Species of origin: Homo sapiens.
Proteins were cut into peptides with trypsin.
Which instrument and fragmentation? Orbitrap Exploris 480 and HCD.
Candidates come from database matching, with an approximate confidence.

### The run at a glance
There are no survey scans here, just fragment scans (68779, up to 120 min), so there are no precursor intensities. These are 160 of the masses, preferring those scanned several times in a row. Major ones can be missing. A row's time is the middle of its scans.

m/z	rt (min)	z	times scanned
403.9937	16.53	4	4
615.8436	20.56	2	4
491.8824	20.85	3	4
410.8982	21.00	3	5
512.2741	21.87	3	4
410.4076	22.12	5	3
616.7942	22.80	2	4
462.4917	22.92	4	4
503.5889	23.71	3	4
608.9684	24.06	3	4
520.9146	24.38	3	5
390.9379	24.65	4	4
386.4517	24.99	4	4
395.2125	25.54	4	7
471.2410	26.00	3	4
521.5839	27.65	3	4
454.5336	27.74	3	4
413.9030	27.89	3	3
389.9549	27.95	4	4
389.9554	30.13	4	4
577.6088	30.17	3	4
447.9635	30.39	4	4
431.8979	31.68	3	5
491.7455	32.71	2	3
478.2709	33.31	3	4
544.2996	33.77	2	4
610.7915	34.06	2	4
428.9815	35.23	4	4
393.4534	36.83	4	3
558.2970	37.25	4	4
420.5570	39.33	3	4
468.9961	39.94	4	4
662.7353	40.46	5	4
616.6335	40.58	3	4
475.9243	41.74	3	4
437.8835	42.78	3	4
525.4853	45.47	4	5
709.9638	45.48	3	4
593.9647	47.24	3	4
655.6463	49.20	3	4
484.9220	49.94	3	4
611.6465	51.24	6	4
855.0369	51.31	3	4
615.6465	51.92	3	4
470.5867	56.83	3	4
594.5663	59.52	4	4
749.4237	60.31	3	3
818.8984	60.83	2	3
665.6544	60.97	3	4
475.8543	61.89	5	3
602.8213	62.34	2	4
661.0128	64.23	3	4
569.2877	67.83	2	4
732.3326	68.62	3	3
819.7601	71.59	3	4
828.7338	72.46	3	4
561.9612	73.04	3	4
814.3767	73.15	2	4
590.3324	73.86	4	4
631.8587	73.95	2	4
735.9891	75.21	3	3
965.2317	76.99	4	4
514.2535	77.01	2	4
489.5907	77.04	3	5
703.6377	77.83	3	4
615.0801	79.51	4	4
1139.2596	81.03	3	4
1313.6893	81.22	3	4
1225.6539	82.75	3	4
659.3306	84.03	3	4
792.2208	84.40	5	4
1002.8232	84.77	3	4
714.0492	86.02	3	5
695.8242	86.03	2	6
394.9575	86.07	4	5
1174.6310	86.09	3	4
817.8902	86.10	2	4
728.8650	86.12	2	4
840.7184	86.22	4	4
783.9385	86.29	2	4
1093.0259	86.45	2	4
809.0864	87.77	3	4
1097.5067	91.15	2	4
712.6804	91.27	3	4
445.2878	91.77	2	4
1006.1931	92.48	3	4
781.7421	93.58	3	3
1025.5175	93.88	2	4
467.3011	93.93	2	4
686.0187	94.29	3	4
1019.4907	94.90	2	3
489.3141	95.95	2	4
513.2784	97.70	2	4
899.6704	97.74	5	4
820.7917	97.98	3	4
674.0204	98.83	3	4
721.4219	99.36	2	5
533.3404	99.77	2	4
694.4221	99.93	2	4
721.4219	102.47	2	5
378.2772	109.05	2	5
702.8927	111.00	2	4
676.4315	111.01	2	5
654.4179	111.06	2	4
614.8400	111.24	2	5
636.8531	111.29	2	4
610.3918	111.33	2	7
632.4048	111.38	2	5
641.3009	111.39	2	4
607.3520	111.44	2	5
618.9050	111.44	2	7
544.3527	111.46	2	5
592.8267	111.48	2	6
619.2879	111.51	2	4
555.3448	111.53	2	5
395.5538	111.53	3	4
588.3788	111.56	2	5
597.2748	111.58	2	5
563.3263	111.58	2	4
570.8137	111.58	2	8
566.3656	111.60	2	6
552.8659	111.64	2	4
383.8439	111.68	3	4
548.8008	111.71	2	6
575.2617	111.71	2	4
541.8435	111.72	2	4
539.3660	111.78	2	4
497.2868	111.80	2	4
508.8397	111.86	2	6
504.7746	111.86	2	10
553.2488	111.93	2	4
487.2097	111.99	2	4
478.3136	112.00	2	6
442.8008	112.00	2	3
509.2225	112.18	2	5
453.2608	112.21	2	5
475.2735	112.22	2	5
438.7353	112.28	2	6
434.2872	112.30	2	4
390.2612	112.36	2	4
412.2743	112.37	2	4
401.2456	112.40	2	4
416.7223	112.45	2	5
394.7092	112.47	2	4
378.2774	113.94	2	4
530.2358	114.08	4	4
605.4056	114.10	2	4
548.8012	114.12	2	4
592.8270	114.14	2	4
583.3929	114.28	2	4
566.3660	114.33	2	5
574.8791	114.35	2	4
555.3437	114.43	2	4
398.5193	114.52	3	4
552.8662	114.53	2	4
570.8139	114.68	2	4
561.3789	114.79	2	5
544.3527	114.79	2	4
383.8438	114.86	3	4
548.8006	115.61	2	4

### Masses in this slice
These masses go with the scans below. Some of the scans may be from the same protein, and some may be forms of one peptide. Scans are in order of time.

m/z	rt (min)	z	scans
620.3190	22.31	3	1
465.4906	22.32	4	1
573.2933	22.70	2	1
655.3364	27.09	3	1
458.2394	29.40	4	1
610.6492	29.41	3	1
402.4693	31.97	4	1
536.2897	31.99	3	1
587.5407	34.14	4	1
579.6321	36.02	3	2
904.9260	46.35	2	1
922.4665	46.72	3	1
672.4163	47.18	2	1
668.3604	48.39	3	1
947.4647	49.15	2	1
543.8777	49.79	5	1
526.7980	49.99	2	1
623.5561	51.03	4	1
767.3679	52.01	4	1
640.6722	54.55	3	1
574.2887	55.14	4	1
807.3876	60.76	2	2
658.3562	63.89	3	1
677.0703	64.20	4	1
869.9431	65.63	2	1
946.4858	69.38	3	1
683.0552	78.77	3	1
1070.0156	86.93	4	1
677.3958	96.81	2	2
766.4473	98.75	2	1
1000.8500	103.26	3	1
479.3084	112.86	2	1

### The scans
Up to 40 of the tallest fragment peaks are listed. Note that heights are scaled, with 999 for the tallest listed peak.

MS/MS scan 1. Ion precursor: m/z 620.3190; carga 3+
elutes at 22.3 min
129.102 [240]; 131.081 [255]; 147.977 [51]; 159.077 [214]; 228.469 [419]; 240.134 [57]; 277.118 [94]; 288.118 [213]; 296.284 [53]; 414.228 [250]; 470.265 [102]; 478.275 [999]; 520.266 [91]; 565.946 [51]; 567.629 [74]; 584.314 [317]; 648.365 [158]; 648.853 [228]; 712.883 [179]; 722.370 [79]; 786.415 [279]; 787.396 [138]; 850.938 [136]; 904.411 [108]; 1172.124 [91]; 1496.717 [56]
Putative peptide: SAEFEKPDPTRNPSRK, 90%
Protein: Zinc finger CCHC domain-containing protein 17 (ZCCHC17, Q9NP64)
Peak labels: {"478.275": "y8^2", "584.314": "y10^2", "648.365": "y11^2", "712.883": "y12^2", "786.415": "y13^2", "850.938": "y14^2", "567.629": "y14^3", "159.077": "b2", "288.118": "b3", "904.411": "b8", "129.102": "y1-H2O", "131.081": "a2", "277.118": "internal EF"}

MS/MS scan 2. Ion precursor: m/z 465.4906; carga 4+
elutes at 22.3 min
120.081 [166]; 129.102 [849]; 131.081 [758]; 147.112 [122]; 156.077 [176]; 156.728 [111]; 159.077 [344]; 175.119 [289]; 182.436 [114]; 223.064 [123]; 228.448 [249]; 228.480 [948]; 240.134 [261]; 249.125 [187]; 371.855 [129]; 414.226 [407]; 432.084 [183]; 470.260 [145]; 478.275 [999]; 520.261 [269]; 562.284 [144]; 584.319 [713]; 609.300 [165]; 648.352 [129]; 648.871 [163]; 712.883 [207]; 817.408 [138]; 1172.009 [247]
The same neutral mass as scan 1, in a different charge state and at about the same time. Shared peaks include scan 1's b2, y8^2, y10^2, y11^2 and y12^2.
Putative peptide: SAEFEKPDPTRNPSRK, 90%
Protein: Zinc finger CCHC domain-containing protein 17 (ZCCHC17, Q9NP64)
Peak labels: {"147.112": "y1", "478.275": "y8^2", "584.319": "y10^2", "648.352": "y11^2", "712.883": "y12^2", "159.077": "b2", "129.102": "y1-H2O", "131.081": "a2", "120.081": "immonium F"}

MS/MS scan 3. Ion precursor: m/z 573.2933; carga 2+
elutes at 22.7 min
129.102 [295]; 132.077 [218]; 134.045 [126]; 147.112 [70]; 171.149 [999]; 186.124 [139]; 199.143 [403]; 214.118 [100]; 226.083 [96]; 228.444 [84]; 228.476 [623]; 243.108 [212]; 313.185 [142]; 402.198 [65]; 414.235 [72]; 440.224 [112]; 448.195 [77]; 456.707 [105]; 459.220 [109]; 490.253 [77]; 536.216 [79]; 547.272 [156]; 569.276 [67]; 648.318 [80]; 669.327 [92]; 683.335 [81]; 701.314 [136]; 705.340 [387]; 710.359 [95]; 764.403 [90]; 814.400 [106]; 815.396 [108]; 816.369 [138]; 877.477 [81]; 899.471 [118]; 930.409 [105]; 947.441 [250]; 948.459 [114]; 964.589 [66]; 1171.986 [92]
Putative peptide: VVNQGTGKDLD, 99%
Protein: Zinc finger CCHC domain-containing protein 17 (ZCCHC17, Q9NP64)
Peak labels: {"134.045": "y1", "490.253": "y4", "547.272": "y5", "648.318": "y6", "705.340": "y7", "947.441": "y9", "199.143": "b2", "313.185": "b3", "815.396": "y8-H2O", "816.369": "y8-NH3", "930.409": "y9-NH3", "171.149": "a2", "186.124": "internal GK", "214.118": "internal VN", "243.108": "internal NQ", "402.198": "internal TGKD", "414.235": "internal GKDL"}

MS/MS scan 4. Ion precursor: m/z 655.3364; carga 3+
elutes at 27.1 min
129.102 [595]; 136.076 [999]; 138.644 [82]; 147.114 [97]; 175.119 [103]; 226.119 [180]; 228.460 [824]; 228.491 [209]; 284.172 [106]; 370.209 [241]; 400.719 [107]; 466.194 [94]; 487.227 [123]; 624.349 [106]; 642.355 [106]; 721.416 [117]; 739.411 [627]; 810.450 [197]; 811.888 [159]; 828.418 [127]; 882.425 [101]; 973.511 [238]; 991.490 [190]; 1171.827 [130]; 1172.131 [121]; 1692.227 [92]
Putative peptide: VNKPM[Oxidation]ELYYAPTKEHK, 99%
Protein: E3 ubiquitin-protein ligase RING2 (RNF2, Q99496)
Peak labels: {"147.114": "y1", "284.172": "y2", "642.355": "y5", "739.411": "y6", "370.209": "y6^2", "810.450": "y7", "973.511": "y8", "811.888": "y13^2", "828.418": "b7", "991.490": "b8", "129.102": "y1-H2O", "624.349": "y5-H2O", "136.076": "immonium Y"}

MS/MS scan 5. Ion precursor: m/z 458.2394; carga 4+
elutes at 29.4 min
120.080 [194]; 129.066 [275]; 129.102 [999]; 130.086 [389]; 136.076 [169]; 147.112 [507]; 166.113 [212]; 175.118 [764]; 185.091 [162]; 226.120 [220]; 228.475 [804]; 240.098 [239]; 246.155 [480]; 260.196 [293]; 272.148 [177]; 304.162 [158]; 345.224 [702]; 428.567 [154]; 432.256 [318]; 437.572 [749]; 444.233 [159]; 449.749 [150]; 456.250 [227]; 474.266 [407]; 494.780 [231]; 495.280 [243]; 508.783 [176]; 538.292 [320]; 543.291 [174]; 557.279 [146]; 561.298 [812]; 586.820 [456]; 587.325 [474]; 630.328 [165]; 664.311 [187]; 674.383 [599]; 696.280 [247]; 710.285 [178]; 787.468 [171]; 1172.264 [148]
Putative peptide: QQDANKETQLLEKER, 99%
Protein: MAP7 domain-containing protein 3 (MAP7D3, Q8IWC1)
Peak labels: {"175.118": "y1", "304.162": "y2", "432.256": "y3", "561.298": "y4", "674.383": "y5", "787.468": "y6", "543.291": "y4-H2O", "272.148": "y4-H2O^2", "449.749": "y7-NH3^2", "240.098": "b2-NH3"}

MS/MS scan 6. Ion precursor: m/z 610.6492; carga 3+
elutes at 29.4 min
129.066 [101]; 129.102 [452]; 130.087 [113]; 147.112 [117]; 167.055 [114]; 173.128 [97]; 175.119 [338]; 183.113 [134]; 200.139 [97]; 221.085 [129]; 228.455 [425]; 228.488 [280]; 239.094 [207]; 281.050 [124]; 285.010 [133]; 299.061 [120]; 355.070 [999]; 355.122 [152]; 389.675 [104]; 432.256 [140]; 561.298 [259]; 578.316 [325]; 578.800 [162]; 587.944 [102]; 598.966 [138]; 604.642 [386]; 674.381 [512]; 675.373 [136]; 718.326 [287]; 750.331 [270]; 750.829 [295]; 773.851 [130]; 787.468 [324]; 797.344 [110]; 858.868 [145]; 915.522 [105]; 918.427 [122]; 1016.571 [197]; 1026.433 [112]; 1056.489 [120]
Same neutral mass as scan 5, in a different charge state and at about the same time. Recurring here: scan 5's y1, y3, y4, y5 and y6.
Putative peptide: QQDANKETQLLEKER, 99%
Protein: MAP7 domain-containing protein 3 (MAP7D3, Q8IWC1)
Peak labels: {"175.119": "y1", "432.256": "y3", "561.298": "y4", "674.381": "y5", "787.468": "y6", "915.522": "y7", "1016.571": "y8", "355.122": "b3-NH3", "797.344": "b7-NH3", "604.642": "precursor-H2O^3"}

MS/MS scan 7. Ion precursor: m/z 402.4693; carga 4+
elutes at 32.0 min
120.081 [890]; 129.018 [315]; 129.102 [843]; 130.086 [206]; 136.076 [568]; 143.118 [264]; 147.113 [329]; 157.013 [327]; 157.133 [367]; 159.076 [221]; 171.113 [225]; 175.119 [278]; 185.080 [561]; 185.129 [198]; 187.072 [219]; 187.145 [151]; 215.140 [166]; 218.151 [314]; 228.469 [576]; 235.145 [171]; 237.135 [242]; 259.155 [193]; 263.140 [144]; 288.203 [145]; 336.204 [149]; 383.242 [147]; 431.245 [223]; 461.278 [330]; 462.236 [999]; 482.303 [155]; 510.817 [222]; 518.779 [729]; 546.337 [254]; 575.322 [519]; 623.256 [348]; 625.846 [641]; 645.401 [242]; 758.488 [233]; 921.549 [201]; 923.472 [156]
Putative peptide: IGGETLLPRGEEHAK, 99%
Protein: Protein MCM10 homolog (MCM10, Q7L590)
Peak labels: {"147.113": "y1", "218.151": "y2", "923.472": "y8", "462.236": "y8^2", "518.779": "y9^2", "575.322": "y10^2", "625.846": "y11^2", "171.113": "b2", "129.102": "y1-H2O", "130.086": "y1-NH3", "143.118": "a2"}

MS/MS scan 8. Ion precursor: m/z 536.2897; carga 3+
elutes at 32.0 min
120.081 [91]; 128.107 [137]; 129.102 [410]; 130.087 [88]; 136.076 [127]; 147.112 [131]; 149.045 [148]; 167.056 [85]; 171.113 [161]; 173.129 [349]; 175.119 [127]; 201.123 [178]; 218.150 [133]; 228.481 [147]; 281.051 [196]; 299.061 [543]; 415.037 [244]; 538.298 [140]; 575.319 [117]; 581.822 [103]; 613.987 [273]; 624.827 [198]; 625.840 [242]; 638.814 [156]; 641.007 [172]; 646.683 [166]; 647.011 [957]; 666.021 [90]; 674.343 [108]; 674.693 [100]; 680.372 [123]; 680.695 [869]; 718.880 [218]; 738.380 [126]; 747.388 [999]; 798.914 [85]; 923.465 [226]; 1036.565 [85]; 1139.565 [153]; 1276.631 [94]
Same neutral mass as scan 7, in a different charge state and at about the same time. Recurring here: that scan's b2, y1, y2, y8, y10^2 and y11^2.
Putative peptide: IGGETLLPRGEEHAK, 99%
Protein: Protein MCM10 homolog (MCM10, Q7L590)
Peak labels: {"147.112": "y1", "218.150": "y2", "923.465": "y8", "1036.565": "y9", "575.319": "y10^2", "625.840": "y11^2", "718.880": "y13^2", "747.388": "y14^2", "171.113": "b2", "129.102": "y1-H2O", "130.087": "y1-NH3", "201.123": "y2-NH3", "738.380": "y14-H2O^2"}

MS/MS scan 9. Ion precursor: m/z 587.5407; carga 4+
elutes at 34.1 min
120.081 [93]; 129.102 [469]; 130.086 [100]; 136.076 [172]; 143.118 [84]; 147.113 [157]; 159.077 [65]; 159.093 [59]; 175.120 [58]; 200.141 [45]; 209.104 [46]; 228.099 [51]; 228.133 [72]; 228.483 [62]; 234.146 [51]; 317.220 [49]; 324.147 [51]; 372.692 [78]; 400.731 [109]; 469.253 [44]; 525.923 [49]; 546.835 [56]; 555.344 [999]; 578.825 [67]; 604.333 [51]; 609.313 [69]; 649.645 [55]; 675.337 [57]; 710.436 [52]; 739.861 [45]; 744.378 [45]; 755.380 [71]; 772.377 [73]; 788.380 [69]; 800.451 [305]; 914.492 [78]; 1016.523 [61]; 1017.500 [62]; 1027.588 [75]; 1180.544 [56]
Putative peptide: VQNATTKGPNGVYDFSQAHNAK, 60%
Protein: Melanoma-associated antigen D1 (MAGED1, Q9Y5V3), if the peptide is right
Peak labels: {"147.113": "y1", "469.253": "y4", "755.380": "y7", "1180.544": "y10", "228.133": "b2", "129.102": "y1-H2O", "130.086": "y1-NH3", "788.380": "b15-NH3^2", "200.141": "a2", "120.081": "immonium F", "136.076": "immonium Y"}

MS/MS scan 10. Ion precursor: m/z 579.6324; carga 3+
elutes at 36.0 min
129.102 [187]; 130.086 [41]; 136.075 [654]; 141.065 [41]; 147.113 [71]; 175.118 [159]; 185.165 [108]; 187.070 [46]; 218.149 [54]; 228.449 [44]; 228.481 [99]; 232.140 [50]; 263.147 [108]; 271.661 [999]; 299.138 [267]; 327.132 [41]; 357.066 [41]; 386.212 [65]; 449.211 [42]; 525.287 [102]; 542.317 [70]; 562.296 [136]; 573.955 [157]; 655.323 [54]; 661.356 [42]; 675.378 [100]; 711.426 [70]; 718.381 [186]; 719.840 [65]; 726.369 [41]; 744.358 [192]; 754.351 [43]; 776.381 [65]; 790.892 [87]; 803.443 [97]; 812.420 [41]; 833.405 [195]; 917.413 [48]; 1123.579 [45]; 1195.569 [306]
Putative peptide: REYLLQYNDPNRR, 99%
Protein: NADH dehydrogenase [ubiquinone] 1 beta subcomplex subunit 4 (NDUFB4, O95168)
Peak labels: {"175.118": "y1", "542.317": "y4", "271.661": "y4^2", "726.369": "y11^2", "790.892": "y12^2", "449.211": "b3", "562.296": "b4", "675.378": "b5", "803.443": "b6", "1195.569": "b9", "525.287": "y4-NH3", "263.147": "y4-NH3^2", "754.351": "y6-NH3", "917.413": "y7-NH3", "573.955": "precursor-NH3^3", "136.075": "immonium Y"}

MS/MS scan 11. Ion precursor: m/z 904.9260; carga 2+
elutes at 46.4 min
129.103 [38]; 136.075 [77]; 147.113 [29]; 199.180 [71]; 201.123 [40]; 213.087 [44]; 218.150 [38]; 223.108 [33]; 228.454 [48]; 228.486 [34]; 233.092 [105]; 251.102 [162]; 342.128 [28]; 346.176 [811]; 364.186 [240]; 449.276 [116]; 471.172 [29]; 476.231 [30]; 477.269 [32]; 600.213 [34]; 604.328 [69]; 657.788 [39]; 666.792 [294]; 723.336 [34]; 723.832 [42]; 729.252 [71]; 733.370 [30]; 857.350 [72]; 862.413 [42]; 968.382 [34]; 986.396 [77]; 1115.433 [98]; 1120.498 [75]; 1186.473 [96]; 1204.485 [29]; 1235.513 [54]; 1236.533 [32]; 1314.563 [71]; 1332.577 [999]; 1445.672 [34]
Putative peptide: YSLIPDEEEEKEEAK, 99%
Protein: Zinc finger CCHC domain-containing protein 17 (ZCCHC17, Q9NP64)
Peak labels: {"147.113": "y1", "218.150": "y2", "476.231": "y4", "604.328": "y5", "733.370": "y6", "862.413": "y7", "1120.498": "y9", "1235.513": "y10", "1332.577": "y11", "666.792": "y11^2", "1445.672": "y12", "723.336": "y12^2", "251.102": "b2", "364.186": "b3", "477.269": "b4", "129.103": "y1-H2O", "201.123": "y2-NH3", "1314.563": "y11-H2O", "657.788": "y11-H2O^2", "233.092": "b2-H2O", "346.176": "b3-H2O", "223.108": "a2", "449.276": "a4", "213.087": "internal PD", "342.128": "internal PDE", "471.172": "internal PDEE", "600.213": "internal PDEEE", "729.252": "internal PDEEEE", "136.075": "immonium Y", "723.832": "y12^2 13C"}

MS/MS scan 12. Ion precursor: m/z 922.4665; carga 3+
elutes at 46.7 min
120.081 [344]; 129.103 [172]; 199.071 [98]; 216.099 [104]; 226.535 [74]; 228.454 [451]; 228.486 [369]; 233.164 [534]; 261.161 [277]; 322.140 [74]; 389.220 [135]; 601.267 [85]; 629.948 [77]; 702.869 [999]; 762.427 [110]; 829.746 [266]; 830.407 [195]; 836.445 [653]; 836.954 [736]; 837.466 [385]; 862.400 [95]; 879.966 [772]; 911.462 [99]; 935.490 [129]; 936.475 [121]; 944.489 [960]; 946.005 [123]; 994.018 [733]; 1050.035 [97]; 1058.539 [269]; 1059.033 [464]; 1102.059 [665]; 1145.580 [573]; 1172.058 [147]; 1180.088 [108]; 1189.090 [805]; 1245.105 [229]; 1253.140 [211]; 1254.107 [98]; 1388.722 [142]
Putative peptide: FLQSSSEVESPAVPSSSRQPPAQPPR, 90%
Protein: Protein MCM10 homolog (MCM10, Q7L590)
Peak labels: {"762.427": "y7", "702.869": "y13^2", "836.445": "y16^2", "879.966": "y17^2", "944.489": "y18^2", "994.018": "y19^2", "1058.539": "y20^2", "1102.059": "y21^2", "1145.580": "y22^2", "1189.090": "y23^2", "1253.140": "y24^2", "261.161": "b2", "389.220": "b3", "935.490": "y18-H2O^2", "1050.035": "y20-NH3^2", "1180.088": "y23-H2O^2", "233.164": "a2", "216.099": "internal QS", "120.081": "immonium F", "836.954": "y16^2 13C", "1059.033": "y20^2 13C"}

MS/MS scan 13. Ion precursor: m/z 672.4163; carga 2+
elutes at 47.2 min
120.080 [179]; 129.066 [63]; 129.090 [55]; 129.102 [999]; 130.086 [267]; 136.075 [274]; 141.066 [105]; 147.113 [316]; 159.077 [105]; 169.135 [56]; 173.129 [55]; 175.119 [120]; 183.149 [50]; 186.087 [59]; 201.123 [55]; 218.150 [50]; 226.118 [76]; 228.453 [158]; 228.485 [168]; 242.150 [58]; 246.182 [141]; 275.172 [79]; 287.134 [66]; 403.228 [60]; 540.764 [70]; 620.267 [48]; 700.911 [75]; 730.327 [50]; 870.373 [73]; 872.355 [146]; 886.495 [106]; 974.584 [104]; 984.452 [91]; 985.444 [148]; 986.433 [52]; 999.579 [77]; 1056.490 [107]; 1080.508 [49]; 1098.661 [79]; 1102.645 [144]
Putative peptide: KIQTTLSNLVVK, 99%
Protein: Protein MCM10 homolog (MCM10, Q7L590)
Peak labels: {"147.113": "y1", "246.182": "y2", "974.584": "y9", "1102.645": "y10", "886.495": "b8", "999.579": "b9", "1098.661": "b10", "129.102": "y1-H2O", "130.086": "y1-NH3"}

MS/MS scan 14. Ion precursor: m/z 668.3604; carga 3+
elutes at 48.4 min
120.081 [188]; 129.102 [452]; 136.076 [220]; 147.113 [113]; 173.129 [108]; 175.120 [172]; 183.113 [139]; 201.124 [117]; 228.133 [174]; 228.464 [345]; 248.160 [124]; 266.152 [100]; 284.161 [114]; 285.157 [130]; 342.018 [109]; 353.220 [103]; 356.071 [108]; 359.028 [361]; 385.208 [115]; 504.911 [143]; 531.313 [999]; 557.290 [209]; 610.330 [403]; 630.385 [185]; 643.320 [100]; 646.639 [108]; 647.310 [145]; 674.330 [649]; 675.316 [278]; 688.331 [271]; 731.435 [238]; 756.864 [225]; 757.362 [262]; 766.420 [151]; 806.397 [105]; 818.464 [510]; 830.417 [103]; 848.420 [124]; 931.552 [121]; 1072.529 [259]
Putative peptide: LNGISKGADSELSTVPSVTK, 90%
Protein: 28S rRNA (cytosine(4447)-C(5))-methyltransferase (NOP2, P46087)
Peak labels: {"147.113": "y1", "248.160": "y2", "531.313": "y5", "630.385": "y6", "731.435": "y7", "818.464": "y8", "931.552": "y9", "228.133": "b2", "285.157": "b3", "1072.529": "b11", "129.102": "y1-H2O", "266.152": "internal VPS-H2O", "284.161": "internal VPS", "385.208": "internal STVP"}

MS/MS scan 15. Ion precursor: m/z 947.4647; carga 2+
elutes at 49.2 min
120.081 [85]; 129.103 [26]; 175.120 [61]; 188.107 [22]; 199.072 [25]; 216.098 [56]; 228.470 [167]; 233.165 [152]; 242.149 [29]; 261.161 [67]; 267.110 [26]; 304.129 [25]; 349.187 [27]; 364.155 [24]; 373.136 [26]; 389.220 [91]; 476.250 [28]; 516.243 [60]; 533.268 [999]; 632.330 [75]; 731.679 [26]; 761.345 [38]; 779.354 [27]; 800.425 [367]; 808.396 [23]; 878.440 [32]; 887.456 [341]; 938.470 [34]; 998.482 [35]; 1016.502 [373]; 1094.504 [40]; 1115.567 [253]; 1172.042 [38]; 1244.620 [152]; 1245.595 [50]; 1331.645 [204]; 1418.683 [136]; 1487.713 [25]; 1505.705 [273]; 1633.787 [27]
Putative peptide: FLQSSSEVESPAVPSSSR, 99%
Protein: Protein MCM10 homolog (MCM10, Q7L590)
Peak labels: {"175.120": "y1", "349.187": "y3", "533.268": "y5", "632.330": "y6", "800.425": "y8", "887.456": "y9", "1016.502": "y10", "1115.567": "y11", "1244.620": "y12", "1331.645": "y13", "1418.683": "y14", "1505.705": "y15", "1633.787": "y16", "261.161": "b2", "389.220": "b3", "476.250": "b4", "779.354": "b7", "878.440": "b8", "1094.504": "b10", "516.243": "y5-NH3", "998.482": "y10-H2O", "1487.713": "y15-H2O", "808.396": "y16-H2O^2", "761.345": "b7-H2O", "233.165": "a2", "938.470": "precursor-H2O^2", "216.098": "internal QS", "242.149": "internal LQ", "120.081": "immonium F"}

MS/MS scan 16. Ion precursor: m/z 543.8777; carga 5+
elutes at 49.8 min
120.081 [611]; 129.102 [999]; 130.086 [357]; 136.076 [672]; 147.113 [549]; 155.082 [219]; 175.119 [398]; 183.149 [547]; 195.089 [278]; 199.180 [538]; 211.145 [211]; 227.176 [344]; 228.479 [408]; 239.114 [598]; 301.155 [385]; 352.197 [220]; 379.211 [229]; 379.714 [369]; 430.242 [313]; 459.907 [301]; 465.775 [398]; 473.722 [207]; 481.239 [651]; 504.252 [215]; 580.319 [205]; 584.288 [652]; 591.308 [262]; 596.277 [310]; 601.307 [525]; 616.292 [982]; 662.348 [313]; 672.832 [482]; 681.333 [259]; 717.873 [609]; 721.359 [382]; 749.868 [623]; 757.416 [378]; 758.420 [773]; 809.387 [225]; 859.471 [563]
Putative peptide: THMSSCRVDKPSEIVDVGDKVWVK, 60%
Protein: Zinc finger CCHC domain-containing protein 17 (ZCCHC17, Q9NP64), if the peptide is right
Peak labels: {"147.113": "y1", "465.775": "y8^2", "239.114": "b2", "129.102": "y1-H2O", "130.086": "y1-NH3", "757.416": "y6-NH3", "379.211": "y6-NH3^2"}

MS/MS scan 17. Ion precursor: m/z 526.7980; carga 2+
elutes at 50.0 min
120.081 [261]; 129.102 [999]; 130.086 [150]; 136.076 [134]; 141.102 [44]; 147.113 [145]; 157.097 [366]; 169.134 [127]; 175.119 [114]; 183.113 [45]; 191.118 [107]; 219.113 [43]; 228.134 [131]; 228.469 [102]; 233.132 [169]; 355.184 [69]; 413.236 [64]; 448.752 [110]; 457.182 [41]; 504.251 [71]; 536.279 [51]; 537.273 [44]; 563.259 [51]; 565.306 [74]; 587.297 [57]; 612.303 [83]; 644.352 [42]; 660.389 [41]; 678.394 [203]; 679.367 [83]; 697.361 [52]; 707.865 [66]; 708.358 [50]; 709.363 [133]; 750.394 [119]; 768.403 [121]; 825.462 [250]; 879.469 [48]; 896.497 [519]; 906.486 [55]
Putative peptide: GVAFIRFDK, 99%
Protein: ELAV-like protein 1 (ELAVL1, Q15717)
Peak labels: {"147.113": "y1", "565.306": "y4", "678.394": "y5", "825.462": "y6", "413.236": "y6^2", "896.497": "y7", "448.752": "y7^2", "157.097": "b2", "228.134": "b3", "906.486": "b8", "130.086": "y1-NH3", "660.389": "y5-H2O", "879.469": "y7-NH3", "129.102": "a2", "191.118": "internal AF-CO", "219.113": "internal AF", "120.081": "immonium F"}

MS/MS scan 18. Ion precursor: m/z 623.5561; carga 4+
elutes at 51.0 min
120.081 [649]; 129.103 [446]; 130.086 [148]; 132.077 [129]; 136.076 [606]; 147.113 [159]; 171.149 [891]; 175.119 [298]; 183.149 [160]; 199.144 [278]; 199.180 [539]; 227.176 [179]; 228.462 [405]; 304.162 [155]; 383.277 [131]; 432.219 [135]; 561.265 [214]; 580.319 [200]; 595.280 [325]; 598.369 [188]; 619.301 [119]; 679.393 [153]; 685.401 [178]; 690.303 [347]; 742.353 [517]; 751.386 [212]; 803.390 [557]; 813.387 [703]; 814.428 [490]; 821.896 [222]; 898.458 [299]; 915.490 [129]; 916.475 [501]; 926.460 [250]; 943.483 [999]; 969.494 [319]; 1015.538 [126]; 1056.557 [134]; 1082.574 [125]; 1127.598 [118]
Putative peptide: VVNQGTGKDLDPNNVIIEQEER plus an aluminium ion in place of three protons (+23.958 Da), site not determined, 40%
Protein: Zinc finger CCHC domain-containing protein 17 (ZCCHC17, Q9NP64), if the peptide is right
Peak labels: {"175.119": "y1", "304.162": "y2", "561.265": "y4", "690.303": "y5", "803.390": "y6", "916.475": "y7", "1015.538": "y8", "199.144": "b2", "898.458": "y7-H2O", "171.149": "a2", "619.301": "precursor-NH3^4"}

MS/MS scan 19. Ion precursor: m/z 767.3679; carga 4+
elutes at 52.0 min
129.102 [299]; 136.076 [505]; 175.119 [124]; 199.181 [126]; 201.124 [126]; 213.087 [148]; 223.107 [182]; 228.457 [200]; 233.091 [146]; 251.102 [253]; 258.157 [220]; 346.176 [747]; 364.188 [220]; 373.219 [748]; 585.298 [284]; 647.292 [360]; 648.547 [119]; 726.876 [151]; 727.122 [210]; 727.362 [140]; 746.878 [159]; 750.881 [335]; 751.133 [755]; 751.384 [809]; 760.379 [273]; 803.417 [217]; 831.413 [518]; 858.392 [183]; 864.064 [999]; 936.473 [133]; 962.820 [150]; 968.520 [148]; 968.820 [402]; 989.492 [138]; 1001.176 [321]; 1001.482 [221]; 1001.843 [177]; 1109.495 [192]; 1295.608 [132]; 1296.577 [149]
Putative peptide: YSLIPDEEEEKEEAKSAEFEKPDPTR, 90%
Protein: Zinc finger CCHC domain-containing protein 17 (ZCCHC17, Q9NP64)
Peak labels: {"175.119": "y1", "373.219": "y3", "585.298": "y5", "864.064": "y22^3", "251.102": "b2", "364.188": "b3", "258.157": "y2-H2O", "233.091": "b2-H2O", "346.176": "b3-H2O", "223.107": "a2", "201.124": "internal SL", "213.087": "internal PD", "136.076": "immonium Y"}

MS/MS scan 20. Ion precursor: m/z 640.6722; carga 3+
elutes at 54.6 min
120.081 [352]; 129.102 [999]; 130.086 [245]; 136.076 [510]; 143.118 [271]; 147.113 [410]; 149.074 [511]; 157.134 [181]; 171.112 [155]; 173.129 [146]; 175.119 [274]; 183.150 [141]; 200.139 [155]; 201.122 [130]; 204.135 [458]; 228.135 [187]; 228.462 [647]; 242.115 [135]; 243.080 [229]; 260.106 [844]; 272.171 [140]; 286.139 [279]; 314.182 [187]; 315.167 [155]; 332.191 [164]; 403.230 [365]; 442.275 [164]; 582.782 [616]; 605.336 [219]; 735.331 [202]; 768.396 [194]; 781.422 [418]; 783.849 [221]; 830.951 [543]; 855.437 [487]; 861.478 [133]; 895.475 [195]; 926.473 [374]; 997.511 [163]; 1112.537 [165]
Putative peptide: MQVSSLQREPFTIAQGK, 90%
Protein: Protein DEK (DEK, P35659)
Peak labels: {"147.113": "y1", "204.135": "y2", "332.191": "y3", "403.230": "y4", "861.478": "y8", "781.422": "y14^2", "830.951": "y15^2", "260.106": "b2", "129.102": "y1-H2O", "130.086": "y1-NH3", "314.182": "y3-H2O", "315.167": "y3-NH3", "243.080": "b2-NH3", "120.081": "immonium F"}

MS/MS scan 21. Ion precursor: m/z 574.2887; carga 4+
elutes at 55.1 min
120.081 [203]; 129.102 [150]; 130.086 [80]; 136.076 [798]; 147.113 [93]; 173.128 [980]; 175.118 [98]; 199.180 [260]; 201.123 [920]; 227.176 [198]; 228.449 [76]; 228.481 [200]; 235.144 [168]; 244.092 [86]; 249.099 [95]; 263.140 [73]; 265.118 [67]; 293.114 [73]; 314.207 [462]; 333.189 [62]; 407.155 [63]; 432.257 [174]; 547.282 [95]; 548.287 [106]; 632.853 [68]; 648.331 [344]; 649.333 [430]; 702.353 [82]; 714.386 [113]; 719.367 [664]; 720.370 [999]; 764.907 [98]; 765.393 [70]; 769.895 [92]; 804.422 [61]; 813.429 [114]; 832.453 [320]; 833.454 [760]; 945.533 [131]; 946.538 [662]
Putative peptide: VYENYPTYDLTERKDFIK, 90%
Protein: Protein DEK (DEK, P35659)
Peak labels: {"147.113": "y1", "632.853": "y10^2", "714.386": "y11^2", "764.907": "y12^2", "813.429": "y13^2", "263.140": "b2", "129.102": "y1-H2O", "130.086": "y1-NH3", "804.422": "y13-H2O^2", "235.144": "a2", "120.081": "immonium F", "136.076": "immonium Y"}
Probably co-isolated: SILLATDVASR, charge 2, m/z 573.33; its peaks: y1 175.118, b2 201.123, b3 314.207, y3 333.189, y4 432.257, y5 547.282, y6 648.331, y7 719.367, y8 832.453

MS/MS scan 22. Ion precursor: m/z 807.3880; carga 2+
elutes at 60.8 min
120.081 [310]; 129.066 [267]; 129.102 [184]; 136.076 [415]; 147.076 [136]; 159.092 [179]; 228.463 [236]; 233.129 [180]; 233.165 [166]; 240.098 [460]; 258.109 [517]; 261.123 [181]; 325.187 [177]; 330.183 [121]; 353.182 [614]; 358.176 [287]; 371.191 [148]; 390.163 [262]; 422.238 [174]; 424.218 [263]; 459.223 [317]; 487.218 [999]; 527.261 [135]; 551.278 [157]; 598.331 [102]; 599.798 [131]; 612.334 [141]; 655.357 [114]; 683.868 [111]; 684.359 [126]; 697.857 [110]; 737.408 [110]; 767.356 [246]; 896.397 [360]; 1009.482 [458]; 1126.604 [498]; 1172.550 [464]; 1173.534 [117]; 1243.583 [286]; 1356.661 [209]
Putative peptide: EQLAYLESEEFQK, 99%
Protein: Protein MCM10 homolog (MCM10, Q7L590)
Peak labels: {"422.238": "y3", "551.278": "y4", "767.356": "y6", "896.397": "y7", "1009.482": "y8", "1172.550": "y9", "1243.583": "y10", "1356.661": "y11", "258.109": "b2", "371.191": "b3", "129.102": "y1-H2O", "240.098": "b2-H2O", "353.182": "b3-H2O", "424.218": "b4-H2O", "120.081": "immonium F", "136.076": "immonium Y"}

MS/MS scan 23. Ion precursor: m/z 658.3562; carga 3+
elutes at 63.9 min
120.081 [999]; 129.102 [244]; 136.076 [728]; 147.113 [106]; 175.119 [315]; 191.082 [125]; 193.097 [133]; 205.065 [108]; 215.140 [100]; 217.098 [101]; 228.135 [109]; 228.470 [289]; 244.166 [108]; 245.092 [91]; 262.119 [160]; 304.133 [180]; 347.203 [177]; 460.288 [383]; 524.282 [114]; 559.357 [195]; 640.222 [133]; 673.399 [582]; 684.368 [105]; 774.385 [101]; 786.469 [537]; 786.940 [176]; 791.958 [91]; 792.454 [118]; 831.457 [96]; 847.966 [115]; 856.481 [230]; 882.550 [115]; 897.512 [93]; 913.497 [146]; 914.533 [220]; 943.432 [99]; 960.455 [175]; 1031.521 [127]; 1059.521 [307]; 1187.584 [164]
Putative peptide: FNENLRDAVQLNVIATR, 99%
Protein: Fatty acyl-CoA reductase 1 (FAR1, Q8WVX9)
Peak labels: {"175.119": "y1", "347.203": "y3", "460.288": "y4", "559.357": "y5", "673.399": "y6", "914.533": "y8", "791.958": "y14^2", "856.481": "y15^2", "913.497": "y16^2", "262.119": "b2", "774.385": "b6", "960.455": "b8", "1059.521": "b9", "1187.584": "b10", "897.512": "y8-NH3", "847.966": "y15-NH3^2", "245.092": "b2-NH3", "943.432": "b8-NH3", "1031.521": "a9", "228.135": "internal NL", "120.081": "immonium F", "792.454": "y14^2 13C"}

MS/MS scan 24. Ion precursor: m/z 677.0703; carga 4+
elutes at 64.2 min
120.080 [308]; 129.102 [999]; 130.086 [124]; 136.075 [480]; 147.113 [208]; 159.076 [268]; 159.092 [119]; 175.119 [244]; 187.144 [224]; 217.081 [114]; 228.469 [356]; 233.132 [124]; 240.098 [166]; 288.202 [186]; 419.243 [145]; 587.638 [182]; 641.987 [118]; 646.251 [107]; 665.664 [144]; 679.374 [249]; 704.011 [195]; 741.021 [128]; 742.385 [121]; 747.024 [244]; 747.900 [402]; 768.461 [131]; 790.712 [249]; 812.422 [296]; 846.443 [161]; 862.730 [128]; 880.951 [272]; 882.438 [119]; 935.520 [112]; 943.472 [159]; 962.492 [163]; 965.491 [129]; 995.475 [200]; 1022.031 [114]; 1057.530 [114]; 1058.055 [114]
Putative peptide: VGTIDDDPEYRKFLESYATDNEK, 60%
Protein: Regulator of nonsense transcripts 3B (UPF3B, Q9BZI7), if the peptide is right
Peak labels: {"147.113": "y1", "882.438": "y14^2", "995.475": "y16^2", "130.086": "y1-NH3", "129.102": "a2", "120.080": "immonium F", "136.075": "immonium Y"}

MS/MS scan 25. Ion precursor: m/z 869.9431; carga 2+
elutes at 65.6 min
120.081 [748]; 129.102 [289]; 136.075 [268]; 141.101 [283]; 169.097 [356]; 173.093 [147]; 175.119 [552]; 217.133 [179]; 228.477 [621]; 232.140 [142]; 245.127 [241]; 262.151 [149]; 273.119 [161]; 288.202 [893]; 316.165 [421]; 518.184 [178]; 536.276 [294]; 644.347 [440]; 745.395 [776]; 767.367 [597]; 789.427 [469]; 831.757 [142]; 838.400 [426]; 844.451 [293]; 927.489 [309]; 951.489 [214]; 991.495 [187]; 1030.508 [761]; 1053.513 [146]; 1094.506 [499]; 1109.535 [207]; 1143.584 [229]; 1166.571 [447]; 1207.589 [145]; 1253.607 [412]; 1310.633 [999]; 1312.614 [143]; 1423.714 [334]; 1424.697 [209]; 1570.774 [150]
Putative peptide: APFLGSGGTIAPSSFSSR, 99%
Protein: Serine/threonine-protein kinase Nek1 (NEK1, Q96PY6)
Peak labels: {"175.119": "y1", "262.151": "y2", "767.367": "y7", "838.400": "y8", "951.489": "y9", "1166.571": "y12", "1253.607": "y13", "1310.633": "y14", "1423.714": "y15", "1570.774": "y16", "169.097": "b2", "316.165": "b3", "245.127": "y2-NH3", "141.101": "a2", "120.081": "immonium F"}

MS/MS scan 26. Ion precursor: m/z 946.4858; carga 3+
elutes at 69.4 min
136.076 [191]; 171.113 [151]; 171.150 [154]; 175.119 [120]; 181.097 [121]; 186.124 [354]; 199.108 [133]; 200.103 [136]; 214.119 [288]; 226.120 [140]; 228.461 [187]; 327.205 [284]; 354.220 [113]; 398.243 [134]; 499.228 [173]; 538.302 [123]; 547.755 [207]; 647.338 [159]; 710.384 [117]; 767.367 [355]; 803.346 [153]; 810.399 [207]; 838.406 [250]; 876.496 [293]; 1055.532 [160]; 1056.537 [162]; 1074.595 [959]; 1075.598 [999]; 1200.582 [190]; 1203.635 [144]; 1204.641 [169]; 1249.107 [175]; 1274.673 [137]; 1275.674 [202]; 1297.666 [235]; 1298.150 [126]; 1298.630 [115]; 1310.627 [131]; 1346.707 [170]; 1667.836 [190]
Compared with scan 25, the neutral mass is about 1098.56 Da heavier. Shared peaks include that scan's y1, y7, y8 and y14.
Putative peptide: NVLSAGGSGEVKAPFLGSGGTIAPSSFSSR, 60%
Protein: Serine/threonine-protein kinase Nek1 (NEK1, Q96PY6), if the peptide is right
Peak labels: {"175.119": "y1", "767.367": "y7", "838.406": "y8", "1310.627": "y14", "1667.836": "y17", "214.119": "b2", "327.205": "b3", "186.124": "a2"}
Probably co-isolated: VVQAASATLPTVPQKPSQNFQIQAAEPTPTQVYIR, charge 4, m/z 945.51; its peaks: y7 876.496, y9 1074.595, y10 1203.635, y11 1274.673

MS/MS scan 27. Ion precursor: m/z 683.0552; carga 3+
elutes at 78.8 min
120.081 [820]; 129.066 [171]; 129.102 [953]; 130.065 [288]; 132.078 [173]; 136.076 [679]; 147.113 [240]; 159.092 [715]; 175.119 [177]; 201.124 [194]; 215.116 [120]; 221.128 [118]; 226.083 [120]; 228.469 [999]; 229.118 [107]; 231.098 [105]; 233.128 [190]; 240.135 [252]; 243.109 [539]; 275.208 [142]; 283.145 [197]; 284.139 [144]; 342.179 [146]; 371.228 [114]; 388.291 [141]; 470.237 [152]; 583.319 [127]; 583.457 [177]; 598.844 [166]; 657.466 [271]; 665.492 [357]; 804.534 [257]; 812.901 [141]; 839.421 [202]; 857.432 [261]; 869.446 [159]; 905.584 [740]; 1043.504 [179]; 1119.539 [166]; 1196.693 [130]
Putative peptide: EKLEEIDWVTFGVILKK, 99%
Protein: Protein MCM10 homolog (MCM10, Q7L590)
Peak labels: {"147.113": "y1", "275.208": "y2", "388.291": "y3", "657.466": "y6", "804.534": "y7", "905.584": "y8", "371.228": "b3", "857.432": "b7", "1043.504": "b8", "129.102": "y1-H2O", "240.135": "b2-H2O", "839.421": "b7-H2O", "120.081": "immonium F", "159.092": "immonium W"}

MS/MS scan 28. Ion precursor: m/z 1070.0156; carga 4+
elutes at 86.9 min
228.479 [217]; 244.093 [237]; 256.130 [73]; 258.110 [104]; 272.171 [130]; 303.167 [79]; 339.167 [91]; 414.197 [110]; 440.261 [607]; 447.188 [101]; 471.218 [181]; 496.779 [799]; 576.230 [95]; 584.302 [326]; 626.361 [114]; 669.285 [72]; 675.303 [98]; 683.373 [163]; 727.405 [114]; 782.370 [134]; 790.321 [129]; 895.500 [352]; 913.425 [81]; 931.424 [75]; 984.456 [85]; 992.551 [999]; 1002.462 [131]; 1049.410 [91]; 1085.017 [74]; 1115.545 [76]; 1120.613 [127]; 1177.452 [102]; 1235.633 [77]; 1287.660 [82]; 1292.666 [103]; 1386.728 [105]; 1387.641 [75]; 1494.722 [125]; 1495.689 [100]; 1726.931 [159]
Putative peptide: EQVSQDLMALQGTQNPASPLPSFDEVDSGDQPPATSVPAPR, 90%
Peak labels: {"272.171": "y2", "440.261": "y4", "626.361": "y6", "727.405": "y7", "895.500": "y9", "992.551": "y10", "496.779": "y10^2", "1120.613": "y11", "1235.633": "y12", "1292.666": "y13", "1494.722": "y15", "1085.017": "y21^2", "258.110": "b2", "931.424": "b8", "1002.462": "b9", "1115.545": "b10", "339.167": "b3-H2O", "669.285": "b6-H2O", "782.370": "b7-H2O", "913.425": "b8-H2O", "984.456": "b9-H2O", "244.093": "internal QD", "256.130": "internal PAS", "447.188": "internal PSFD", "576.230": "internal PSFDE", "675.303": "internal PSFDEV"}

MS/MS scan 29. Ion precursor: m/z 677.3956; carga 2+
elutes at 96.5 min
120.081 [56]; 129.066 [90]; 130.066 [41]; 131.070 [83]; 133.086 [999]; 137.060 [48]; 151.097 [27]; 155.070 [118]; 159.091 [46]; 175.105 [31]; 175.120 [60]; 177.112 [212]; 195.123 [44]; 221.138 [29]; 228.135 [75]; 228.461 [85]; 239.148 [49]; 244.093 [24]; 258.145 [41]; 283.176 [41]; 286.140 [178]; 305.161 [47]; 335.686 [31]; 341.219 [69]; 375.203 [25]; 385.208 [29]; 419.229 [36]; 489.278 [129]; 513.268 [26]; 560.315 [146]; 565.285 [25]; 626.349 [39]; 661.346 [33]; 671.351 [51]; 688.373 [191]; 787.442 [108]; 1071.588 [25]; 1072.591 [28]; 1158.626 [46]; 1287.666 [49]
Putative peptide: not identified

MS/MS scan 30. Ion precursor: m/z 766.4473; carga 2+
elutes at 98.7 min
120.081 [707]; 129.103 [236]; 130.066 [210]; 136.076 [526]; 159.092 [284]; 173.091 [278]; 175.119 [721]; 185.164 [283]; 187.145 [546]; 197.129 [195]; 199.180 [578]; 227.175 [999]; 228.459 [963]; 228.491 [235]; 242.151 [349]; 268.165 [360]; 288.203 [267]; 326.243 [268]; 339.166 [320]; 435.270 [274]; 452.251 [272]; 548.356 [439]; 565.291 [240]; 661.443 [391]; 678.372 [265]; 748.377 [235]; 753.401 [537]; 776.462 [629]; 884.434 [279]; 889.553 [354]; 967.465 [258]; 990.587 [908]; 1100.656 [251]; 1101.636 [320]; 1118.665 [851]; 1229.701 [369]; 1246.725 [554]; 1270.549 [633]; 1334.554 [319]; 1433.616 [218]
Putative peptide: ATIQQTLDILFLR, 99%
Protein: WD repeat-containing protein 25 (WDR25, Q64LD2)
Peak labels: {"175.119": "y1", "288.203": "y2", "435.270": "y3", "548.356": "y4", "661.443": "y5", "776.462": "y6", "889.553": "y7", "990.587": "y8", "1118.665": "y9", "1246.725": "y10", "173.091": "b2", "1100.656": "y9-H2O", "1101.636": "y9-NH3", "1229.701": "y10-NH3", "268.165": "b3-H2O", "199.180": "internal IL-CO", "227.175": "internal IL", "242.151": "internal IQ", "120.081": "immonium F"}

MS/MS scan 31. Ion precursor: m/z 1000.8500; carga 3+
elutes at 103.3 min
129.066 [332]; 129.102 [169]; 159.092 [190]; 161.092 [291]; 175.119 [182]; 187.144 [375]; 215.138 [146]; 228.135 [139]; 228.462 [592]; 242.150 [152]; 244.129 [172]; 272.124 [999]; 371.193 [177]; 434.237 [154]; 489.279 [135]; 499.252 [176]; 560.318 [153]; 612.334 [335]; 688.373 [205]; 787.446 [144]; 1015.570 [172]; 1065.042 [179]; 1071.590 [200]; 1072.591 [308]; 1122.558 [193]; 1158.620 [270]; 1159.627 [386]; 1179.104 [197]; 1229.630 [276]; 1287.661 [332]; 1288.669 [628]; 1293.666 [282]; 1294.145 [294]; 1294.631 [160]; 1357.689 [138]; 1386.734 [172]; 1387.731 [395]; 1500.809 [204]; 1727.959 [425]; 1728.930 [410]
Putative peptide: ATIQQTLDILFLREGSEFLSSTDASTR at M+1, 90%
Protein: WD repeat-containing protein 25 (WDR25, Q64LD2)
Peak labels: {"175.119": "y1", "434.237": "y4", "1065.042": "y19^2", "1122.558": "y20^2", "1179.104": "y21^2", "1229.630": "y22^2", "1293.666": "y23^2", "1357.689": "y24^2"}

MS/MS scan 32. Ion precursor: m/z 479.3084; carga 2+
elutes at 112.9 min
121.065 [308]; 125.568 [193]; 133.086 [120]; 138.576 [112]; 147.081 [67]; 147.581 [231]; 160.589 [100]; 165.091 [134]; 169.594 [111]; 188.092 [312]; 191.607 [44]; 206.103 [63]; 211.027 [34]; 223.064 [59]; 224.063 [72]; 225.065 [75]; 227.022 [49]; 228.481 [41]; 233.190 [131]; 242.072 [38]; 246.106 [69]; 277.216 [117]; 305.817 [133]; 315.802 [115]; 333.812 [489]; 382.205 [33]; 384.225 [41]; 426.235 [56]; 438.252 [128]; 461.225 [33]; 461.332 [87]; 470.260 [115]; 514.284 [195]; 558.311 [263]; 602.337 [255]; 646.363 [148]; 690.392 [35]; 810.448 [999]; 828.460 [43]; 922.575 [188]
Putative peptide: no confident match

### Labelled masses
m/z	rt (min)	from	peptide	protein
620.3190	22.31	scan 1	SAEFEKPDPTRNPSRK	ZCCHC17
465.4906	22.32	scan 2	SAEFEKPDPTRNPSRK	ZCCHC17
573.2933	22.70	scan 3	VVNQGTGKDLD	ZCCHC17
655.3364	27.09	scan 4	VNKPM[Oxidation]ELYYAPTKEHK	RNF2
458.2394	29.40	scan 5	QQDANKETQLLEKER	MAP7D3
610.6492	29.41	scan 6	QQDANKETQLLEKER	MAP7D3
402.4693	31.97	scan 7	IGGETLLPRGEEHAK	MCM10
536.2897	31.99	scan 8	IGGETLLPRGEEHAK	MCM10
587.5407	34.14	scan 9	VQNATTKGPNGVYDFSQAHNAK (uncertain)	MAGED1, if the peptide is right
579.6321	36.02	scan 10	REYLLQYNDPNRR	NDUFB4
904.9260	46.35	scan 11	YSLIPDEEEEKEEAK	ZCCHC17
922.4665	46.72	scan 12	FLQSSSEVESPAVPSSSRQPPAQPPR	MCM10
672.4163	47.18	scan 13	KIQTTLSNLVVK	MCM10
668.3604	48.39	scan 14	LNGISKGADSELSTVPSVTK	NOP2
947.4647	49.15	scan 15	FLQSSSEVESPAVPSSSR	MCM10
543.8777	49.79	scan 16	THMSSCRVDKPSEIVDVGDKVWVK (uncertain)	ZCCHC17, if the peptide is right
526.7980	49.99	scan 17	GVAFIRFDK	ELAVL1
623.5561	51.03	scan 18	VVNQGTGKDLDPNNVIIEQEER with an aluminium ion in place of three protons (+23.958 Da) (unlocalised) (only a guess)	ZCCHC17, if the peptide is right
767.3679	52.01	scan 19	YSLIPDEEEEKEEAKSAEFEKPDPTR	ZCCHC17
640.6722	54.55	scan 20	MQVSSLQREPFTIAQGK	DEK
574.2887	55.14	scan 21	VYENYPTYDLTERKDFIK	DEK
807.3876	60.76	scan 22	EQLAYLESEEFQK	MCM10
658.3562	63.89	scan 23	FNENLRDAVQLNVIATR	FAR1
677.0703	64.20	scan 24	VGTIDDDPEYRKFLESYATDNEK (uncertain)	UPF3B, if the peptide is right
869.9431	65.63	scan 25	APFLGSGGTIAPSSFSSR	NEK1
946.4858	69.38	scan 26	NVLSAGGSGEVKAPFLGSGGTIAPSSFSSR (uncertain)	NEK1, if the peptide is right
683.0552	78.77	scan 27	EKLEEIDWVTFGVILKK	MCM10
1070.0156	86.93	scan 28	EQVSQDLMALQGTQNPASPLPSFDEVDSGDQPPATSVPAPR	-
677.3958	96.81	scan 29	unknown	-
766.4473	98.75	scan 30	ATIQQTLDILFLR	WDR25
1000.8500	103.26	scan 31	ATIQQTLDILFLREGSEFLSSTDASTR at M+1	WDR25
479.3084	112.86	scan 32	unknown	-

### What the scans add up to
- Scans 1, 2, 3, 11 and 19: 4 peptides of Zinc finger CCHC domain-containing protein 17 (ZCCHC17, Q9NP64). These scans cover residues 89-99 and 155-185 of its 241 residues. Scans 16 and 18 may belong here too.
- Scans 7, 8, 12, 13, 15, 22 and 27: 6 peptides of Protein MCM10 homolog (MCM10, Q7L590). These scans cover residues 287-303, 482-493, 584-609, 721-733 and 855-869 of its 875 residues.
- Scans 20 and 21: 2 peptides of Protein DEK (DEK, P35659). These scans cover residues 68-84 and 350-367 of its 375 residues.
- Scans 30 and 31: 2 peptides of WD repeat-containing protein 25 (WDR25, Q64LD2). These scans cover residues 374-400 of its 544 residues.